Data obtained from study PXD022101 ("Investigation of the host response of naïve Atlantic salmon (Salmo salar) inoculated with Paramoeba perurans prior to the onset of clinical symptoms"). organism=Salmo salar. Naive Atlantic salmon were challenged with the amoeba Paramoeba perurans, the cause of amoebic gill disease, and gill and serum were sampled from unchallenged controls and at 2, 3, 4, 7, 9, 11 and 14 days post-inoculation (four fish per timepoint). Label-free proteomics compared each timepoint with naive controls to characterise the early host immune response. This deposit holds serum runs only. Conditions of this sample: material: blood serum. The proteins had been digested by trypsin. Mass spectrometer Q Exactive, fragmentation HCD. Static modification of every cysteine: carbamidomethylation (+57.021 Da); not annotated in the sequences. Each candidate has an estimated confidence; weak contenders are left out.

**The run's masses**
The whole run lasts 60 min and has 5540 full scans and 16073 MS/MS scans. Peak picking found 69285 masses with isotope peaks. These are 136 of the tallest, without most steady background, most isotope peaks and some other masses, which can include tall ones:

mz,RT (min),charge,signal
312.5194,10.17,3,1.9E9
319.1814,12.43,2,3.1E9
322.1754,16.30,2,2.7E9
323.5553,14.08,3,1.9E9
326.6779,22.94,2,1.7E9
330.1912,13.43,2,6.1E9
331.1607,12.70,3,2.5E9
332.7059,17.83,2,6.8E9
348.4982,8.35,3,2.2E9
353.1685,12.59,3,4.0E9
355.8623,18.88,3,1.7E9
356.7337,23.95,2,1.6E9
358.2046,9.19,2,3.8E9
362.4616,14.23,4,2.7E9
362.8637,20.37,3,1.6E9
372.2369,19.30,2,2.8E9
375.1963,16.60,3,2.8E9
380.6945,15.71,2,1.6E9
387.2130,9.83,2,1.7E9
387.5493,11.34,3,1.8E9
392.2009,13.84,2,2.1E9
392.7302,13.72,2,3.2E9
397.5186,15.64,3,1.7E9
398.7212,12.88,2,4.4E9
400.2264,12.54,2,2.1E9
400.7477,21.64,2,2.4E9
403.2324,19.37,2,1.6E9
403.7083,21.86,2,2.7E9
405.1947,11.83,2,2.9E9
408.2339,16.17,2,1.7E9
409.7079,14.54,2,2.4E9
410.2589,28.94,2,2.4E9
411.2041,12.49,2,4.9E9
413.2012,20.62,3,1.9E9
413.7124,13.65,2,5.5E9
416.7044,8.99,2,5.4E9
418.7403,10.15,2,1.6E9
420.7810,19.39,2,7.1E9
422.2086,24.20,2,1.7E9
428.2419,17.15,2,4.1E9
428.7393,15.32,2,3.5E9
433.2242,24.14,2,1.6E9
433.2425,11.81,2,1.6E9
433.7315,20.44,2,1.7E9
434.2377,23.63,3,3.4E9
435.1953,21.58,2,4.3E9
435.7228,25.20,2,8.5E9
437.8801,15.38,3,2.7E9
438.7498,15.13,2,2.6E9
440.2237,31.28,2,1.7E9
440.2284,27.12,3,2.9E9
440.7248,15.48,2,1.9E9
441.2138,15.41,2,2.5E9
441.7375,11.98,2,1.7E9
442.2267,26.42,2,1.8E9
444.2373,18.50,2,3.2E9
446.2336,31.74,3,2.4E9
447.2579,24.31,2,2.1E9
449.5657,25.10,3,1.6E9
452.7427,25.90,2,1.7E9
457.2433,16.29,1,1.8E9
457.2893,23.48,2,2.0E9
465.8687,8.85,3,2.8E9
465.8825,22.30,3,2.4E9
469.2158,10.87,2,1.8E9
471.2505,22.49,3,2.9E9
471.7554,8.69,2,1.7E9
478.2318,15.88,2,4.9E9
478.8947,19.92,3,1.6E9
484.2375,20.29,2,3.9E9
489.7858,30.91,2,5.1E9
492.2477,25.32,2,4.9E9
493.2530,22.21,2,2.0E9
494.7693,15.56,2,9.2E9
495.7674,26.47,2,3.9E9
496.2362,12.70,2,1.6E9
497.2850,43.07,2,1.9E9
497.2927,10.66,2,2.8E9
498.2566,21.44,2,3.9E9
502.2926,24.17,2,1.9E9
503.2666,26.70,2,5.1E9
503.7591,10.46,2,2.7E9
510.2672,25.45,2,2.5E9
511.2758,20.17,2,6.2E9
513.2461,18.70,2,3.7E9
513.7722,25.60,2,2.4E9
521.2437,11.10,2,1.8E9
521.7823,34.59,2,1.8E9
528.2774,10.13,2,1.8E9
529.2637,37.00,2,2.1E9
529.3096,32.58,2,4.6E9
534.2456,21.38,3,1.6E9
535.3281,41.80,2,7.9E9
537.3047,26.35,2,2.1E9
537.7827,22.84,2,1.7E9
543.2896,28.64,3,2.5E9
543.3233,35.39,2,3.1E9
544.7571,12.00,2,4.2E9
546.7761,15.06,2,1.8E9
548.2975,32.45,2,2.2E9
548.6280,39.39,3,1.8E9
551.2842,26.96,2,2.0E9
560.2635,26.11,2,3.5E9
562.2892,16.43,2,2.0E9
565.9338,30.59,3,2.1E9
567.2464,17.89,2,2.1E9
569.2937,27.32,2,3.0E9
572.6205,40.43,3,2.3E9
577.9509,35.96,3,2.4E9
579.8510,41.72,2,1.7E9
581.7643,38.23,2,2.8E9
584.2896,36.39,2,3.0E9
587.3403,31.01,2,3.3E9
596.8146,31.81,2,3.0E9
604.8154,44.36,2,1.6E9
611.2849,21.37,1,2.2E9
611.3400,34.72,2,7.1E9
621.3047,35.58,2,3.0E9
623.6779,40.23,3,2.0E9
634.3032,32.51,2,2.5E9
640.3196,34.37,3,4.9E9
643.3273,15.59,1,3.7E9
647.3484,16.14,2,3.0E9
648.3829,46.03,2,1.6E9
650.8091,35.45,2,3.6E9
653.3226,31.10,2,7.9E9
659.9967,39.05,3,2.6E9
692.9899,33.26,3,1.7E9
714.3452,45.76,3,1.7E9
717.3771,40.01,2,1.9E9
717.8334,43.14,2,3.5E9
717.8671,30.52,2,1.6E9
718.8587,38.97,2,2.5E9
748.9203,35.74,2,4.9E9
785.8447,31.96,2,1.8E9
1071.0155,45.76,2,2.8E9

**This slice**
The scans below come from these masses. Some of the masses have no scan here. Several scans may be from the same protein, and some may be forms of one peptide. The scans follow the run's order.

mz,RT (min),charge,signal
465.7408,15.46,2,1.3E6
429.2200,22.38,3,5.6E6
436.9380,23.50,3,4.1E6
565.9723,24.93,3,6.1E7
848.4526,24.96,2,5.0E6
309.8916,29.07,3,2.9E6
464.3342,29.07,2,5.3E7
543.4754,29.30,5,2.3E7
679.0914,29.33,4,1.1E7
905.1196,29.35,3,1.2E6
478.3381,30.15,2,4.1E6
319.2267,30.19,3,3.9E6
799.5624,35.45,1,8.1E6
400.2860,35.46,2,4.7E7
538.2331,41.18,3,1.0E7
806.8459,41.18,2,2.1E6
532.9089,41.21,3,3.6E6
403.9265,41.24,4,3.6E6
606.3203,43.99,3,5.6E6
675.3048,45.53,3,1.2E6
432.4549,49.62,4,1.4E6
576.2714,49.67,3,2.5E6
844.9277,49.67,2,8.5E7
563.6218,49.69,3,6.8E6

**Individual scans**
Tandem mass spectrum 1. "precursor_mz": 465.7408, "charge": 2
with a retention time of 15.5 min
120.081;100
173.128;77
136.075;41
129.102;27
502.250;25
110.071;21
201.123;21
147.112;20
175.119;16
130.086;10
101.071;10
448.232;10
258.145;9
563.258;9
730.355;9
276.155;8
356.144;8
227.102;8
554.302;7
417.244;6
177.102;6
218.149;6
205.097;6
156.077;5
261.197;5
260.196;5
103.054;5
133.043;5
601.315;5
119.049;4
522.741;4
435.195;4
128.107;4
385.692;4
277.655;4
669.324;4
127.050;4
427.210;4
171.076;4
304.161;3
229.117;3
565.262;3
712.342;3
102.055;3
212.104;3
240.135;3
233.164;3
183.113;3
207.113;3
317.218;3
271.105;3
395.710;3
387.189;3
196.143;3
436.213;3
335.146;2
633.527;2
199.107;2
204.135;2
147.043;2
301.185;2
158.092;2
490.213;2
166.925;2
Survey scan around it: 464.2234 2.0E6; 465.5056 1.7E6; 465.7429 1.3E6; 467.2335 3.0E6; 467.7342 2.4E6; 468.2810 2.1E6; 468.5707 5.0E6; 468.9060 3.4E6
Putative peptide: TVEVPEEK
ID confidence: firm
Other candidates: n/a
Assigned peaks: 102.055 (imm(E)), 129.102 (y1-H2O), 130.086 (y1-NH3), 147.112 (y1), 173.128 (a2), 183.113 (b2-H2O), 201.123 (b2), 258.145 (y2-H2O), 276.155 (y2), 356.144 (internal PEE), 387.189 (y3-H2O), 502.250 (y4), 601.315 (y5), 712.342 (y6-H2O), 730.355 (y6)

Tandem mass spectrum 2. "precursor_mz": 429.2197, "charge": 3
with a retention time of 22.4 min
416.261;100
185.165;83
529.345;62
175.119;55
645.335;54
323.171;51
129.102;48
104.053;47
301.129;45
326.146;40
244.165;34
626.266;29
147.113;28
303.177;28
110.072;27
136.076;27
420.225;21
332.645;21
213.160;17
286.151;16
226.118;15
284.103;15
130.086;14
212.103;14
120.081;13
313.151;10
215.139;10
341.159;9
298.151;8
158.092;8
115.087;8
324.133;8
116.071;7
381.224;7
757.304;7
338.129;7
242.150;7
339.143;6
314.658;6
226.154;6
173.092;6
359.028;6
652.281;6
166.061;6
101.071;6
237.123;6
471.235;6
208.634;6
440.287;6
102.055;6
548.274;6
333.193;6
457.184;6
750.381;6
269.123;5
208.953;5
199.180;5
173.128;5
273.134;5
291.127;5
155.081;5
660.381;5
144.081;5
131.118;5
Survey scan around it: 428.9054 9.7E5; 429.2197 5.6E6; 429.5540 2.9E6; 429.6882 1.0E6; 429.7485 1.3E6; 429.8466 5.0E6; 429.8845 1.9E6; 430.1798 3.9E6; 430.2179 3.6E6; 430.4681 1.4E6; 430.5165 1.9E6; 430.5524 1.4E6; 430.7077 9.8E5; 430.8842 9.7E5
Putative peptide: YHPNNMLLQR
ID confidence: firm
Other candidates: n/a
Assigned peaks: 101.071 (imm(Q)), 104.053 (imm(M)), 110.072 (imm(H)), 136.076 (imm(Y)), 158.092 (y1-NH3), 175.119 (y1), 208.634 (y3++), 212.103 (internal PN), 242.150 (internal LQ), 273.134 (a2), 286.151 (y2-NH3), 301.129 (b2), 303.177 (y2), 326.146 (internal PNN), 416.261 (y3), 457.184 (internal PNNM), 529.345 (y4), 626.266 (b5), 660.381 (y5), 757.304 (b6)

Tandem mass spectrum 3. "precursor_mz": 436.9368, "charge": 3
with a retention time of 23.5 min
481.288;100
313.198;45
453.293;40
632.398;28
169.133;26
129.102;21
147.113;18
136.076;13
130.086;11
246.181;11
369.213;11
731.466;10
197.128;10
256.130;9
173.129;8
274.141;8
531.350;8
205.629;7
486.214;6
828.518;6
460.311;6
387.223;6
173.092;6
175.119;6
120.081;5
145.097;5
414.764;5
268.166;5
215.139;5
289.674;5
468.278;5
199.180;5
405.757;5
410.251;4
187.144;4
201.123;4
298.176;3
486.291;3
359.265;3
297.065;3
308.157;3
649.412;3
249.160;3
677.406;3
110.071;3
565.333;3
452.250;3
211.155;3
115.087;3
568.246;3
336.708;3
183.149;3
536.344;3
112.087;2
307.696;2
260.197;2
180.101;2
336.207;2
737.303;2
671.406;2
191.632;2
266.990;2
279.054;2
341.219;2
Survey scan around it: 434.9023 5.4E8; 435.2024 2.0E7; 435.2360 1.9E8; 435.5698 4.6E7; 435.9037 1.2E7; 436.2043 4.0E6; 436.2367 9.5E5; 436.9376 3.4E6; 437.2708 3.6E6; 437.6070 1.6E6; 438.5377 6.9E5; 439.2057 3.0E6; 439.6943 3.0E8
Putative peptide: RVGPAPVTATLVK
ID confidence: firm
Other candidates: n/a
Assigned peaks: 112.087 (imm(R-NH3)), 120.081 (b2-NH3++), 129.102 (y1-H2O), 130.086 (y1-NH3), 145.097 (internal TA-CO), 147.113 (y1), 169.133 (internal PV-CO), 173.092 (internal TA), 173.129 (internal VT-CO), 187.144 (internal TL-CO), 197.128 (internal PV), 201.123 (internal VT), 205.629 (b4++), 215.139 (internal TL), 246.181 (y2), 256.130 (internal TAT-H2O), 268.166 (internal APV), 274.141 (internal TAT), 289.674 (b6++), 298.176 (internal PVT), 307.696 (y6-H2O++), 313.198 (b3), 359.265 (y3), 369.213 (internal APVT), 387.223 (internal TATL), 405.757 (y8-H2O++), 410.251 (b4), 414.764 (y8++), 453.293 (a5), 460.311 (y4), 481.288 (b5), 531.350 (y5), 632.398 (y6), 649.412 (a7), 677.406 (b7), 731.466 (y7), 828.518 (y8)

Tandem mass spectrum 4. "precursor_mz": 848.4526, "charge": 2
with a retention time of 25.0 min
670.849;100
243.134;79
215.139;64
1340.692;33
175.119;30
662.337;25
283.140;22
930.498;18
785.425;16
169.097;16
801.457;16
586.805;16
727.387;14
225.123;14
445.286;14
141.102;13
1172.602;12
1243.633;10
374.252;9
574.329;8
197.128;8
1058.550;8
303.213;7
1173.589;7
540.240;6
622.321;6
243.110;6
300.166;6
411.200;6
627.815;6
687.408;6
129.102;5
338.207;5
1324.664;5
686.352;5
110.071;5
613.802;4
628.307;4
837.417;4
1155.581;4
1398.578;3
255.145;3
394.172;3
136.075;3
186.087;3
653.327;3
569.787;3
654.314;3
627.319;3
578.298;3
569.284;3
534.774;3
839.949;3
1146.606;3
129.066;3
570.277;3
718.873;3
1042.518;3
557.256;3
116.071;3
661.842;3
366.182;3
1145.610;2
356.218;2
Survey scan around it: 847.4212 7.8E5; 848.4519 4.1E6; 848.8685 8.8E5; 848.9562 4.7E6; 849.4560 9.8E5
Putative peptide: ELLPANQENLEAAKR
ID confidence: firm
Other candidates: n/a
Assigned peaks: 141.102 (internal PA-CO), 169.097 (internal PA), 175.119 (y1), 186.087 (internal AN), 215.139 (a2), 225.123 (b2-H2O), 243.110 (internal NQ), 243.134 (b2), 283.140 (internal PAN), 303.213 (y2), 338.207 (b3-H2O), 356.218 (b3), 374.252 (y3), 411.200 (internal PANQ), 445.286 (y4), 540.240 (internal PANQE), 574.329 (y5), 578.298 (y10-NH3++), 586.805 (y10++), 613.802 (y11-NH3++), 622.321 (y11++), 661.842 (y12-H2O++), 662.337 (y12-NH3++), 670.849 (y12++), 687.408 (y6), 718.873 (y13-NH3++), 727.387 (y13++), 801.457 (y7), 839.949 (precursor-NH3++), 930.498 (y8), 1058.550 (y9), 1155.581 (y10-NH3), 1172.602 (y10), 1243.633 (y11), 1340.692 (y12)

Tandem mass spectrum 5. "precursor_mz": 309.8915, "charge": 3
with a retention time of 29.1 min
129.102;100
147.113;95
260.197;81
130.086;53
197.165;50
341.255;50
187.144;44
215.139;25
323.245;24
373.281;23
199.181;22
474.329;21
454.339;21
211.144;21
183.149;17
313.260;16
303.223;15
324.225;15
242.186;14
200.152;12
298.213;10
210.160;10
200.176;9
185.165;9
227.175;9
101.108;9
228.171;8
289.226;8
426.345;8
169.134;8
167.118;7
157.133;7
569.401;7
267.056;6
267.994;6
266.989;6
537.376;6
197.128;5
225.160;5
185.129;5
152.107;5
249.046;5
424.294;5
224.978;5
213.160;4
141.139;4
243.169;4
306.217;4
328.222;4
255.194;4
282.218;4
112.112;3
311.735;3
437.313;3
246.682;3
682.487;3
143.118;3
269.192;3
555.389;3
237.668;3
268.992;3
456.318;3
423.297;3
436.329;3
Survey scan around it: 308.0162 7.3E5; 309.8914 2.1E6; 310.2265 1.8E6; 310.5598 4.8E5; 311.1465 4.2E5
Putative peptide: KVILTILK
ID confidence: firm
Other candidates: n/a
Assigned peaks: 101.108 (a1), 129.102 (y1-H2O), 130.086 (y1-NH3), 147.113 (y1), 185.165 (internal VI-CO), 187.144 (y3++), 197.128 (internal LT-H2O), 199.181 (internal IL-CO), 200.176 (a2), 210.160 (b2-H2O), 211.144 (b2-NH3), 213.160 (internal VI), 215.139 (internal LT), 227.175 (internal IL), 228.171 (b2), 237.668 (y4++), 242.186 (y2-H2O), 243.169 (y2-NH3), 260.197 (y2), 269.192 (b5-H2O++), 313.260 (a3), 323.245 (b3-H2O), 324.225 (b3-NH3), 328.222 (internal ILT), 341.255 (b3), 373.281 (y3), 426.345 (a4), 436.329 (b4-H2O), 437.313 (b4-NH3), 454.339 (b4), 456.318 (y4-H2O), 474.329 (y4), 537.376 (b5-H2O), 555.389 (b5), 569.401 (y5-H2O), 682.487 (y6-H2O)

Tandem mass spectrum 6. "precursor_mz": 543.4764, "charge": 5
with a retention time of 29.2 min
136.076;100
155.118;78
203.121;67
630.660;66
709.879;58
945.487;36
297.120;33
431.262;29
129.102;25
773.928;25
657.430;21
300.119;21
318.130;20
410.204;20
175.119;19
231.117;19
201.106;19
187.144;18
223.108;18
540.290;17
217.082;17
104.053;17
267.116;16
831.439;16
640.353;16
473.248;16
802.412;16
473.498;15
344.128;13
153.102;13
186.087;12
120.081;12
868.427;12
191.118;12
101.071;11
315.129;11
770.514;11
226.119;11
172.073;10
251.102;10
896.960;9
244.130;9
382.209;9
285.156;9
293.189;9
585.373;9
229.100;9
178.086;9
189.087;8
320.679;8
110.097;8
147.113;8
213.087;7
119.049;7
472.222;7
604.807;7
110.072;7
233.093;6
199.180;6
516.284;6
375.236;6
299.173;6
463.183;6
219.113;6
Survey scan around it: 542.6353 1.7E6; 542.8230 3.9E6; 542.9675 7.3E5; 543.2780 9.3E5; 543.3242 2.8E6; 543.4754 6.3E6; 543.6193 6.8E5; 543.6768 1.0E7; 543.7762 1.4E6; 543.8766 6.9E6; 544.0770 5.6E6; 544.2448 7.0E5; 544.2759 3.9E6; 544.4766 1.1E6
Putative peptide: VMYSETIPMDKPIEARPDSHIQR
ID confidence: good
Other candidates: n/a
Assigned peaks: 101.071 (imm(Q)), 104.053 (imm(M)), 110.072 (imm(H)), 136.076 (imm(Y)), 175.119 (y1), 189.087 (internal SE-CO), 201.106 (internal PM-CO), 203.121 (a2), 213.087 (internal PD), 217.082 (internal SE), 223.108 (internal YS-CO), 229.100 (internal PM), 231.117 (b2), 233.093 (internal YS-H2O), 244.130 (internal DK), 251.102 (internal YS), 300.119 (internal PDS), 318.130 (internal SET), 320.679 (y5++), 344.128 (internal PMD), 472.222 (internal PMDK), 516.284 (y13+++), 540.290 (y9++), 604.807 (y10++), 630.660 (y16+++), 640.353 (y5), 709.879 (y12++), 773.928 (y13++), 831.439 (y14++), 896.960 (y15++), 945.487 (y16++)

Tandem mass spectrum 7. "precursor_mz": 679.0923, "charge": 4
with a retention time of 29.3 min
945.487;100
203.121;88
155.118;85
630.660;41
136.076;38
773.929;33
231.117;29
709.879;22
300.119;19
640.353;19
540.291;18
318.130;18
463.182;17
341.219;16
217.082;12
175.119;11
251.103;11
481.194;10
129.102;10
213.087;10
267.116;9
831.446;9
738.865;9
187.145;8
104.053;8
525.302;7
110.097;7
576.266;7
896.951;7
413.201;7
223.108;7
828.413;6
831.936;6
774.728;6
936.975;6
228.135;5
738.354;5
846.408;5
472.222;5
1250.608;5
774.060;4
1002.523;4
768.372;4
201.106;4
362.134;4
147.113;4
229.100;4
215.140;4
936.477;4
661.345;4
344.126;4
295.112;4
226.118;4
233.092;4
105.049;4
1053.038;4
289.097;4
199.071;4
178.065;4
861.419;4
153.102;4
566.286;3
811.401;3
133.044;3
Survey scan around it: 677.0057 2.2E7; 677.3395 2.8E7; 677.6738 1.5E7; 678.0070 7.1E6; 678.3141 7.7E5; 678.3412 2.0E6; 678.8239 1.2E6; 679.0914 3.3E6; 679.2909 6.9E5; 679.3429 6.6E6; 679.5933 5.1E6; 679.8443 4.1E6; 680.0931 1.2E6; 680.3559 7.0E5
The same neutral mass as scan 6, in a different charge state and at about the same time. The peaks in common include that scan's y5, y9++, y12++, y13++, y14++, y15++, y16++ and y16+++.
Putative peptide: VMYSETIPMDKPIEARPDSHIQR
ID confidence: firm
Other candidates: n/a
Assigned peaks: 104.053 (imm(M)), 136.076 (imm(Y)), 175.119 (y1), 187.145 (internal TI-CO), 199.071 (internal SE-H2O), 201.106 (internal PM-CO), 203.121 (a2), 213.087 (internal PD), 215.140 (internal TI), 217.082 (internal SE), 223.108 (internal YS-CO), 229.100 (internal PM), 231.117 (b2), 233.092 (internal YS-H2O), 251.103 (internal YS), 267.116 (internal MY-CO), 295.112 (internal MY), 300.119 (internal PDS), 318.130 (internal SET), 344.126 (internal PMD), 472.222 (internal PMDK), 481.194 (internal YSET), 540.291 (y9++), 630.660 (y16+++), 640.353 (y5), 661.345 (y11++), 709.879 (y12++), 738.354 (y6-NH3), 773.929 (y13++), 774.060 (y20+++), 828.413 (y21+++), 831.446 (y14++), 896.951 (y15++), 936.477 (y16-H2O++), 936.975 (y16-NH3++), 945.487 (y16++)

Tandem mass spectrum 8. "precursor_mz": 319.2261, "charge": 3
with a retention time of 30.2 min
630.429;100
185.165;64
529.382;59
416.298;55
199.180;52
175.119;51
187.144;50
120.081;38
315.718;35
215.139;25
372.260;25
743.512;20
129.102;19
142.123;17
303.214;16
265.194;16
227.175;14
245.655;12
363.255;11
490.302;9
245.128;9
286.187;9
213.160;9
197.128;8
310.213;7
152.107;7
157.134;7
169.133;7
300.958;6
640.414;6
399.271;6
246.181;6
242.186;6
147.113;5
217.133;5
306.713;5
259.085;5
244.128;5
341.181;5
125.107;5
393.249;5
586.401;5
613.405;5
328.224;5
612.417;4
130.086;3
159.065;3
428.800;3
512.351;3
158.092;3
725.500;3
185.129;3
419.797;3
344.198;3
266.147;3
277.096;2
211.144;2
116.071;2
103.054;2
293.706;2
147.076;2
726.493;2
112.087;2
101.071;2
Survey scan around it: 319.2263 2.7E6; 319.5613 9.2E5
Putative peptide: VILTILKR
ID confidence: firm
Other candidates: n/a
Assigned peaks: 112.087 (imm(R-NH3)), 158.092 (y1-NH3), 175.119 (y1), 185.165 (a2), 187.144 (internal LT-CO), 197.128 (internal LT-H2O), 199.180 (internal IL-CO), 213.160 (b2), 215.139 (internal LT), 227.175 (internal IL), 242.186 (internal LK), 265.194 (y4++), 286.187 (y2-NH3), 303.214 (y2), 306.713 (y5-H2O++), 310.213 (internal ILT-H2O), 315.718 (y5++), 328.224 (internal ILT), 363.255 (y6-H2O++), 372.260 (y6++), 399.271 (y3-NH3), 416.298 (y3), 419.797 (y7-H2O++), 428.800 (y7++), 512.351 (y4-NH3), 529.382 (y4), 612.417 (y5-H2O), 613.405 (y5-NH3), 630.429 (y5), 725.500 (y6-H2O), 726.493 (y6-NH3), 743.512 (y6)

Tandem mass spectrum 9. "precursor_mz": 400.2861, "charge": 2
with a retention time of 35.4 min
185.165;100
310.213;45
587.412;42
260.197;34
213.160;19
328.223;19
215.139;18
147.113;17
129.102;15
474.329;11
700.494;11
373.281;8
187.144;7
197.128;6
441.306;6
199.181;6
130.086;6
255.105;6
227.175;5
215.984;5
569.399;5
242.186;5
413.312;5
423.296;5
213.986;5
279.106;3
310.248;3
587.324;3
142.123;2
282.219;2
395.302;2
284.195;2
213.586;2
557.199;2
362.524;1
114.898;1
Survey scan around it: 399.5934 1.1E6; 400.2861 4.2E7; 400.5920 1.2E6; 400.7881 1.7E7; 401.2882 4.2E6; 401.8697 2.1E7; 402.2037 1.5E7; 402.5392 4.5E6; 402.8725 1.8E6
Compared with scan 5, the neutral mass is about 128.10 Da lighter. The peaks in common include scan 5's y1, y2, y3 and y4. Moved by the same mass: scan 5's b3 to 213.160 (b2 here).
Putative peptide: VILTILK
ID confidence: firm
Other candidates: n/a
Assigned peaks: 129.102 (y1-H2O), 130.086 (y1-NH3), 147.113 (y1), 185.165 (a2), 187.144 (internal LT-CO), 197.128 (internal LT-H2O), 199.181 (internal IL-CO), 213.160 (b2), 215.139 (internal LT), 227.175 (internal IL), 242.186 (y2-H2O), 260.197 (y2), 310.213 (internal ILT-H2O), 328.223 (internal ILT), 373.281 (y3), 441.306 (internal ILTI), 474.329 (y4), 569.399 (y5-H2O), 587.412 (y5), 700.494 (y6)

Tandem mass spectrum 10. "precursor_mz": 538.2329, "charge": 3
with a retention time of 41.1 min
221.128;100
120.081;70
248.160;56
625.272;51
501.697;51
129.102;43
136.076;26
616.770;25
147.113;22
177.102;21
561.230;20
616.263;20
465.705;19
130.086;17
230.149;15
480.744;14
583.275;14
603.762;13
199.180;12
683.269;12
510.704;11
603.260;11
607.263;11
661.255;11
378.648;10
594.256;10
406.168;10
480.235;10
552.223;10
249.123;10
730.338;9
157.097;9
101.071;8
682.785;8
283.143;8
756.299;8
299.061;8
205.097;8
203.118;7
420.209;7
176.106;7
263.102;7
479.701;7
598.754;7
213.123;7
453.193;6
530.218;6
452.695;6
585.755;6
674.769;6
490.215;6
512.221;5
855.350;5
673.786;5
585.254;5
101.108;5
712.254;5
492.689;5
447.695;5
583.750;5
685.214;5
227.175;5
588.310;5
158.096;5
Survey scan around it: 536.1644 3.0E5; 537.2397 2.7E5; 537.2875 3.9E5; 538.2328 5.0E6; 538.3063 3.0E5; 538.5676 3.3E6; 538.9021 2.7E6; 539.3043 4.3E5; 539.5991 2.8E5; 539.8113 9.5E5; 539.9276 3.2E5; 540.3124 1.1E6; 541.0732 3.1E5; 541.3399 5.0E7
Putative peptide: TFDPEGVVFYGDTK, carrying a calcium ion in place of two protons (+37.947 Da) at an undetermined site
ID confidence: good
Other candidates: n/a
Assigned peaks: 101.108 (imm(K)), 120.081 (imm(F)), 129.102 (y1-H2O), 130.086 (y1-NH3), 136.076 (imm(Y)), 147.113 (y1), 157.097 (internal GV), 221.128 (a2), 230.149 (y2-H2O), 248.160 (y2), 249.123 (b2), 263.102 (internal FD), 420.209 (y4), 583.275 (y5), 616.263 (y11-H2O++), 616.770 (y11-H2O++ isotope), 625.272 (y11++), 673.786 (y12-H2O++), 682.785 (y12++), 685.214 (b6), 730.338 (y6)

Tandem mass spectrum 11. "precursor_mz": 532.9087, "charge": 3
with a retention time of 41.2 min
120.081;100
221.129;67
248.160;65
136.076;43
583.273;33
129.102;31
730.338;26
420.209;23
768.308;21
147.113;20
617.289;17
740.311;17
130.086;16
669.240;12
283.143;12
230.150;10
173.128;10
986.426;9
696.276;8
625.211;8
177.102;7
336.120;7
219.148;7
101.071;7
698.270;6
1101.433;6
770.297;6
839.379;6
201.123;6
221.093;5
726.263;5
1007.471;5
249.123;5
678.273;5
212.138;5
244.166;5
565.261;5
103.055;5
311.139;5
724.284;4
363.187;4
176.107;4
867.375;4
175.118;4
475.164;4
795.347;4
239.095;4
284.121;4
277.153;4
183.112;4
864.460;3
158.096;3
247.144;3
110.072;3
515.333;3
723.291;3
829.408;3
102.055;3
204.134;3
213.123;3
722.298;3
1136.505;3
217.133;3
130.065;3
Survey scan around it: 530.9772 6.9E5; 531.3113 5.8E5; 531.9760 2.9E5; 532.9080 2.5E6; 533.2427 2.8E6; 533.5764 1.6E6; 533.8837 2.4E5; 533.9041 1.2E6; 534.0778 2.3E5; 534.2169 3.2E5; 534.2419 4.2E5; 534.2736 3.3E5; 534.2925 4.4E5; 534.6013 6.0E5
Relative to scan 10, the neutral mass is about 15.97 Da lighter. Shared peaks include that scan's b2, y1, y2, y4, y5 and y6. Moved by the same mass, divided by the ion's charge: scan 10's b6 to 669.240, y11++ to 617.289.
Putative peptide: TFDPEGVVFYGDTK with a sodium ion in place of a proton (+21.982 Da) (unlocalised)
ID confidence: good
Other candidates: n/a
Assigned peaks: 120.081 (imm(F)), 129.102 (y1-H2O), 130.086 (y1-NH3), 136.076 (imm(Y)), 147.113 (y1), 219.148 (internal VF-CO), 221.093 (internal YG), 221.129 (a2), 230.150 (y2-H2O), 247.144 (internal VF), 248.160 (y2), 249.123 (b2), 283.143 (internal FY-CO), 311.139 (internal FY), 336.120 (internal YGD), 363.187 (y3), 420.209 (y4), 565.261 (y5-H2O), 583.273 (y5), 617.289 (y11++), 669.240 (b6), 730.338 (y6), 768.308 (b7), 829.408 (y7), 867.375 (b8), 1136.505 (y10)

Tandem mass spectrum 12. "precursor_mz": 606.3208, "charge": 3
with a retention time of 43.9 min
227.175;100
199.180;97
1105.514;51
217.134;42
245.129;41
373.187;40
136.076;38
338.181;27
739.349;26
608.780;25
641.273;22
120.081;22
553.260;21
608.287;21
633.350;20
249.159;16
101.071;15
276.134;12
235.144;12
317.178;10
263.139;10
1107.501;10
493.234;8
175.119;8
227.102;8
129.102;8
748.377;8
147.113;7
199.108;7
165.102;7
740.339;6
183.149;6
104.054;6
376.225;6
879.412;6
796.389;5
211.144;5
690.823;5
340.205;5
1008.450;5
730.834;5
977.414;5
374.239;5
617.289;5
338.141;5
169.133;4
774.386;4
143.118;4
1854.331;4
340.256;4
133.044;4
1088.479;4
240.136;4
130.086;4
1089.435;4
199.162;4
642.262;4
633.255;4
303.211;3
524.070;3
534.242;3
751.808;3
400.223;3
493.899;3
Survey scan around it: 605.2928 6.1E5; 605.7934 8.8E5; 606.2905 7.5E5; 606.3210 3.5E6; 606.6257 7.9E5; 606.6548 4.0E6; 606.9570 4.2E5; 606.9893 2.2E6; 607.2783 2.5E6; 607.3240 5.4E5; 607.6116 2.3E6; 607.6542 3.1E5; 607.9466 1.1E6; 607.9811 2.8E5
Putative peptide: LLLPFQPEMDGCIRK
ID confidence: firm
Other candidates: n/a
Assigned peaks: 101.071 (imm(Q)), 104.054 (imm(M)), 120.081 (imm(F)), 129.102 (y1-H2O), 130.086 (y1-NH3), 133.044 (imm(C(cam))), 147.113 (y1), 183.149 (internal LP-CO), 199.108 (internal PE-CO), 199.180 (a2), 211.144 (internal LP), 217.134 (internal PF-CO), 227.102 (internal PE), 227.175 (b2), 245.129 (internal PF), 276.134 (internal FQ), 303.211 (y2), 317.178 (y5++), 340.256 (b3), 373.187 (internal PFQ), 493.234 (y12+++), 553.260 (y9++), 608.287 (y10-H2O++), 608.780 (y10-NH3++), 617.289 (y10++), 633.350 (y5), 690.823 (y11++), 730.834 (y12-NH3++), 739.349 (y12++), 748.377 (y6), 879.412 (y7), 1008.450 (y8), 1088.479 (y9-NH3), 1105.514 (y9)

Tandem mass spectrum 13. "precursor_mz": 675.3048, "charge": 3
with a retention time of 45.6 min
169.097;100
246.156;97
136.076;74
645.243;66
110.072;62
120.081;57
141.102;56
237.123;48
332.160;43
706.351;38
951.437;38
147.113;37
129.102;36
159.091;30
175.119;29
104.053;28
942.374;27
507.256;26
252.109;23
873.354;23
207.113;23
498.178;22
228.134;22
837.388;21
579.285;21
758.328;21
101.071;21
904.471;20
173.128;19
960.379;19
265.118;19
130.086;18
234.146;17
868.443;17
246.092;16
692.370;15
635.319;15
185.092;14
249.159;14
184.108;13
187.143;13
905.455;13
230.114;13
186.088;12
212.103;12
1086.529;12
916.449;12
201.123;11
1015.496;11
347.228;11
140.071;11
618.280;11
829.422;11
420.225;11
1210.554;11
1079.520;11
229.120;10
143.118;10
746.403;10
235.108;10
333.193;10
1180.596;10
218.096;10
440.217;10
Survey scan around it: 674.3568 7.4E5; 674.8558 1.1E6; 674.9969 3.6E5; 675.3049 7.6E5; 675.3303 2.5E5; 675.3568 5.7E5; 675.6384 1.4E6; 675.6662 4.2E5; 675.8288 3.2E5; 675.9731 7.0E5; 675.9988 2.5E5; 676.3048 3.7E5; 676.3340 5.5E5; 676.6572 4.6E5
Putative peptide: HNMDFIDSINMAQSSWK
ID confidence: firm
Other candidates: n/a
Assigned peaks: 101.071 (imm(Q)), 104.053 (imm(M)), 110.072 (imm(H)), 120.081 (imm(F)), 129.102 (y1-H2O), 130.086 (y1-NH3), 147.113 (y1), 159.091 (imm(W)), 252.109 (b2), 333.193 (y2), 420.225 (y3), 498.178 (b4), 507.256 (y4), 618.280 (y5-NH3), 635.319 (y5), 645.243 (b5), 706.351 (y6), 758.328 (b6), 837.388 (y7), 873.354 (b7), 942.374 (b8-H2O), 951.437 (y8), 960.379 (b8)

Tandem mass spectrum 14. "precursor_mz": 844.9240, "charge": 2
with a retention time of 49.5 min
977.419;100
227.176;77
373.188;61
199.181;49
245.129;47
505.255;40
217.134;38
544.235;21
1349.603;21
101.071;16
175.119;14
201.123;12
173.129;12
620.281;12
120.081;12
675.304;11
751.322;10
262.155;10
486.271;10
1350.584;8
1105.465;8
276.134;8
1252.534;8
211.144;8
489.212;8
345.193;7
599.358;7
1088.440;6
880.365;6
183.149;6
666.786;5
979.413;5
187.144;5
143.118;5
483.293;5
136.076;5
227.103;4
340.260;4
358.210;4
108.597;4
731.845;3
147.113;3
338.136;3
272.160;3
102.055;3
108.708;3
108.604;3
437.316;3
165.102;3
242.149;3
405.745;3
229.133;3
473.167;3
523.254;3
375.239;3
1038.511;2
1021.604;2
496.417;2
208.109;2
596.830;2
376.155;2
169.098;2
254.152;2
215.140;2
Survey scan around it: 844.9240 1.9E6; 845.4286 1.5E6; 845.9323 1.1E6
Against scan 12, the neutral mass is about 128.11 Da lighter. The peaks in common include scan 12's b2 and b3. Moved by the same mass, divided by the ion's charge: that scan's y5 to 505.255 (y4 here), y6 to 620.281 (y5 here), y7 to 751.322 (y6 here), y9 to 977.419 (y8 here), y9++ to 489.212 (y8++ here).
Putative peptide: LLLPFQPEMDGCIR
ID confidence: firm
Other candidates: n/a
Assigned peaks: 101.071 (imm(Q)), 102.055 (imm(E)), 120.081 (imm(F)), 175.119 (y1), 183.149 (internal LP-CO), 199.181 (a2), 211.144 (internal LP), 217.134 (internal PF-CO), 227.103 (internal PE), 227.176 (b2), 245.129 (internal PF), 276.134 (internal FQ), 340.260 (b3), 358.210 (internal LPF), 373.188 (internal PFQ), 437.316 (b4), 473.167 (internal PEMD), 486.271 (internal LPFQ), 489.212 (y8++), 505.255 (y4), 544.235 (y9-H2O++), 620.281 (y5), 666.786 (y11-NH3++), 675.304 (y11++), 731.845 (y12++), 751.322 (y6), 880.365 (y7), 977.419 (y8), 1088.440 (y9-NH3), 1105.465 (y9), 1252.534 (y10), 1349.603 (y11)

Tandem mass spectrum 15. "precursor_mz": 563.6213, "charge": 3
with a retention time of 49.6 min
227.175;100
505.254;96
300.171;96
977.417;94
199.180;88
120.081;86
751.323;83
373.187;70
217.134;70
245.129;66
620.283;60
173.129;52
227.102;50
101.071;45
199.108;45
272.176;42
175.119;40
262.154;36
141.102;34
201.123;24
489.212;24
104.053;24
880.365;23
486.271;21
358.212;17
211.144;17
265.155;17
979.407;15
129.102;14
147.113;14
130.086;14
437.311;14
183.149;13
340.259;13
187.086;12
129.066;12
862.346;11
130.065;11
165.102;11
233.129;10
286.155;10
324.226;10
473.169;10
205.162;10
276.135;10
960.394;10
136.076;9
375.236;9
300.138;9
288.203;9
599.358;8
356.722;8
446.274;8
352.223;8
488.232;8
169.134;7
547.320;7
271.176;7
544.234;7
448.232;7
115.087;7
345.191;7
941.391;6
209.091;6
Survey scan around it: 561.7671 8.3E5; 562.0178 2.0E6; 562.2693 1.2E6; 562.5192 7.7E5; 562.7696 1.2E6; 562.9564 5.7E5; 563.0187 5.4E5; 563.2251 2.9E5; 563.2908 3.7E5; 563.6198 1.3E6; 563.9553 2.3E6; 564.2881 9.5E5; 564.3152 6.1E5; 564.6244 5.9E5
Same neutral mass as scan 14, at another charge and at about the same time. Shared peaks include that scan's b4, y1, y4, y5, y6, y7, y8 and y8++.
Putative peptide: LLLPFQPEMDGCIR
ID confidence: firm
Other candidates: n/a
Assigned peaks: 101.071 (imm(Q)), 104.053 (imm(M)), 120.081 (imm(F)), 175.119 (y1), 183.149 (internal LP-CO), 199.108 (internal PE-CO), 199.180 (a2), 209.091 (internal PE-H2O), 211.144 (internal LP), 217.134 (internal PF-CO), 227.102 (internal PE), 227.175 (b2), 245.129 (internal PF), 271.176 (y2-NH3), 276.135 (internal FQ), 288.203 (y2), 324.226 (internal LLP), 340.259 (b3), 358.212 (internal LPF), 373.187 (internal PFQ), 437.311 (b4), 448.232 (y3), 473.169 (internal PEMD), 486.271 (internal LPFQ), 488.232 (y4-NH3), 489.212 (y8++), 505.254 (y4), 544.234 (y9-H2O++), 620.283 (y5), 751.323 (y6), 862.346 (y7-H2O), 880.365 (y7), 960.394 (y8-NH3), 977.417 (y8)

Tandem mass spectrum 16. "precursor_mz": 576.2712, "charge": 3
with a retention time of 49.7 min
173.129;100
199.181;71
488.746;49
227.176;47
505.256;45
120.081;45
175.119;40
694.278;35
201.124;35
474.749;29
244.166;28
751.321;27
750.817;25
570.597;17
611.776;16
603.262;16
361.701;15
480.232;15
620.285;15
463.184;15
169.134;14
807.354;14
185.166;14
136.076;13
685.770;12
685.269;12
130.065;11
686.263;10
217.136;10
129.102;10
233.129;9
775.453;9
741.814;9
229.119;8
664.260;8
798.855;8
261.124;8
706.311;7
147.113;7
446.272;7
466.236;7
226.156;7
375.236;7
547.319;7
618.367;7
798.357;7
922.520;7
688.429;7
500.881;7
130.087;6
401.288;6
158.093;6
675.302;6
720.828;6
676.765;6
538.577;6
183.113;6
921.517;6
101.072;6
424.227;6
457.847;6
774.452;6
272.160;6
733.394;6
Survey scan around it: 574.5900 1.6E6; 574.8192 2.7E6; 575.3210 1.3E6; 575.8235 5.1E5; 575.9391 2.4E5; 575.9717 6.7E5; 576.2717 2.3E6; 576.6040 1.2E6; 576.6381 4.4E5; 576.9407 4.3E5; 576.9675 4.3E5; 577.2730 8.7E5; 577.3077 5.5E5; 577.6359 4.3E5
Relative to scan 15, the neutral mass is about 37.95 Da heavier. Shared peaks include that scan's b2, y1, y4, y5 and y6.
Putative peptide: LLLPFQPEMDGCIR with a calcium ion in place of two protons (+37.947 Da) (unlocalised)
ID confidence: good
Other candidates: n/a
Assigned peaks: 101.072 (imm(Q)), 120.081 (imm(F)), 158.093 (y1-NH3), 175.119 (y1), 199.181 (a2), 227.176 (b2), 463.184 (y11+++), 500.881 (y12+++), 505.256 (y4), 538.577 (y13+++), 570.597 (precursor-NH3+++), 603.262 (y5-NH3), 620.285 (y5), 685.269 (y11-H2O++), 685.770 (y11-NH3++), 694.278 (y11++), 741.814 (y12-H2O++), 750.817 (y12++), 751.321 (y6), 798.357 (y13-H2O++), 798.855 (y13-NH3++), 807.354 (y13++)

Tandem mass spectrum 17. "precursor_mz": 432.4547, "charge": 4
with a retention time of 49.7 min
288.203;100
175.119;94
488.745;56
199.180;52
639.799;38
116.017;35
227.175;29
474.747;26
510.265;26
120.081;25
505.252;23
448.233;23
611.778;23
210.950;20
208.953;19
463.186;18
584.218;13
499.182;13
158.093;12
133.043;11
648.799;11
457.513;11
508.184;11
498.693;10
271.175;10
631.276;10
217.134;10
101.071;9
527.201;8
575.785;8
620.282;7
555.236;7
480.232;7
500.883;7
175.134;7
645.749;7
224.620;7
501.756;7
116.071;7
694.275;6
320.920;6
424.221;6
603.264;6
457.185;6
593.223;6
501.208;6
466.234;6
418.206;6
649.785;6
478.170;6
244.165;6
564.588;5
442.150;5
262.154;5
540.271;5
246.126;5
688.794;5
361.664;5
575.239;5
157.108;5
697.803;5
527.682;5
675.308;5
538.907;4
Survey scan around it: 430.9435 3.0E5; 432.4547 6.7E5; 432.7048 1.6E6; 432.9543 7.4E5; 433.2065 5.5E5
The same neutral mass as scan 16, at another charge and at about the same time. Recurring here: scan 16's b2, y1, y4, y5 and y11++.
Putative peptide: LLLPFQPEMDGCIR + a calcium ion in place of two protons (+37.947 Da) (site open)
ID confidence: good
Other candidates: n/a
Assigned peaks: 101.071 (imm(Q)), 120.081 (imm(F)), 133.043 (imm(C(cam))), 157.108 (y1-H2O), 158.093 (y1-NH3), 175.119 (y1), 199.180 (a2), 224.620 (y3++), 227.175 (b2), 271.175 (y2-NH3), 288.203 (y2), 448.233 (y3), 499.182 (y8-H2O++), 505.252 (y4), 508.184 (y8++), 620.282 (y5), 645.749 (y10++), 694.275 (y11++)

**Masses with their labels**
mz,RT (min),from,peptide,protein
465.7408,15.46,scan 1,TVEVPEEK,CD44 antigen (A0A1S3KPF0)
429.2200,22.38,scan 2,YHPNNMLLQR,Dipeptidyl peptidase 1 (A0A1S3T2F5)
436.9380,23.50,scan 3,RVGPAPVTATLVK,Dipeptidyl peptidase 1 (A0A1S3T2F5)
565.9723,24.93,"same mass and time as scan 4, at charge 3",ELLPANQENLEAAKR,Inter-alpha-trypsin inhibitor heavy chain H3 isoform X1 (A0A1S3P657)
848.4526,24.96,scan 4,ELLPANQENLEAAKR,Inter-alpha-trypsin inhibitor heavy chain H3 isoform X1 (A0A1S3P657)
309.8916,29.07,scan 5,KVILTILK,shbg
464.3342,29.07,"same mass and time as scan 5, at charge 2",KVILTILK,shbg
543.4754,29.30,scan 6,VMYSETIPMDKPIEARPDSHIQR,Inter-alpha-trypsin inhibitor heavy chain H3 isoform X1 (A0A1S3P657)
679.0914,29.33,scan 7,VMYSETIPMDKPIEARPDSHIQR,Inter-alpha-trypsin inhibitor heavy chain H3 isoform X1 (A0A1S3P657)
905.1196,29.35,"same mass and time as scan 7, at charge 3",VMYSETIPMDKPIEARPDSHIQR,Inter-alpha-trypsin inhibitor heavy chain H3 isoform X1 (A0A1S3P657)
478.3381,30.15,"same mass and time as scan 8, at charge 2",VILTILKR,shbg
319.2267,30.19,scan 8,VILTILKR,shbg
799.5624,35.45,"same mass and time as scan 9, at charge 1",VILTILK,shbg
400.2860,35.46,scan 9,VILTILK,shbg
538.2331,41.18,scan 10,TFDPEGVVFYGDTK with a calcium ion in place of two protons (+37.947 Da) (unlocalised),shbg
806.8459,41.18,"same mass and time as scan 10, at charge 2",TFDPEGVVFYGDTK with a calcium ion in place of two protons (+37.947 Da) (unlocalised),shbg
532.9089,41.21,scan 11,TFDPEGVVFYGDTK with a sodium ion in place of a proton (+21.982 Da) (unlocalised),shbg
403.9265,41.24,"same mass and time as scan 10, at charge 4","TFDPEGVVFYGDTK and a calcium ion in place of two protons (+37.947 Da), position not fixed by the fragments",shbg
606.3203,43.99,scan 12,LLLPFQPEMDGCIRK,shbg
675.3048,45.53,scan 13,HNMDFIDSINMAQSSWK,Dipeptidyl peptidase 1 (A0A1S3T2F5)
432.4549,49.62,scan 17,"LLLPFQPEMDGCIR plus a calcium ion in place of two protons (+37.947 Da), site not determined",shbg
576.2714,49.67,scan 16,"LLLPFQPEMDGCIR plus a calcium ion in place of two protons (+37.947 Da), site not determined",shbg
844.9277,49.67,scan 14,LLLPFQPEMDGCIR,shbg
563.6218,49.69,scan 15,LLLPFQPEMDGCIR,shbg

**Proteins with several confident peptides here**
- Scans 2, 3 and 13: 3 peptides of Dipeptidyl peptidase 1 (LOC100196094, A0A1S3T2F5). These scans cover residues 151-160, 164-180 and 209-221 of its 457 residues.
- Scans 4, 6 and 7: 2 peptides of Inter-alpha-trypsin inhibitor heavy chain H3 isoform X1 (LOC106583443, A0A1S3P657). These scans cover residues 322-336 and 508-530 of its 929 residues.
- Scans 5, 8, 9, 10, 11, 12, 14, 15, 16 and 17: 6 peptides of Sex hormone-binding globulin (shbg, A0A1S3N6W1). These scans cover residues 76-89, 181-195 and 287-295 of its 397 residues.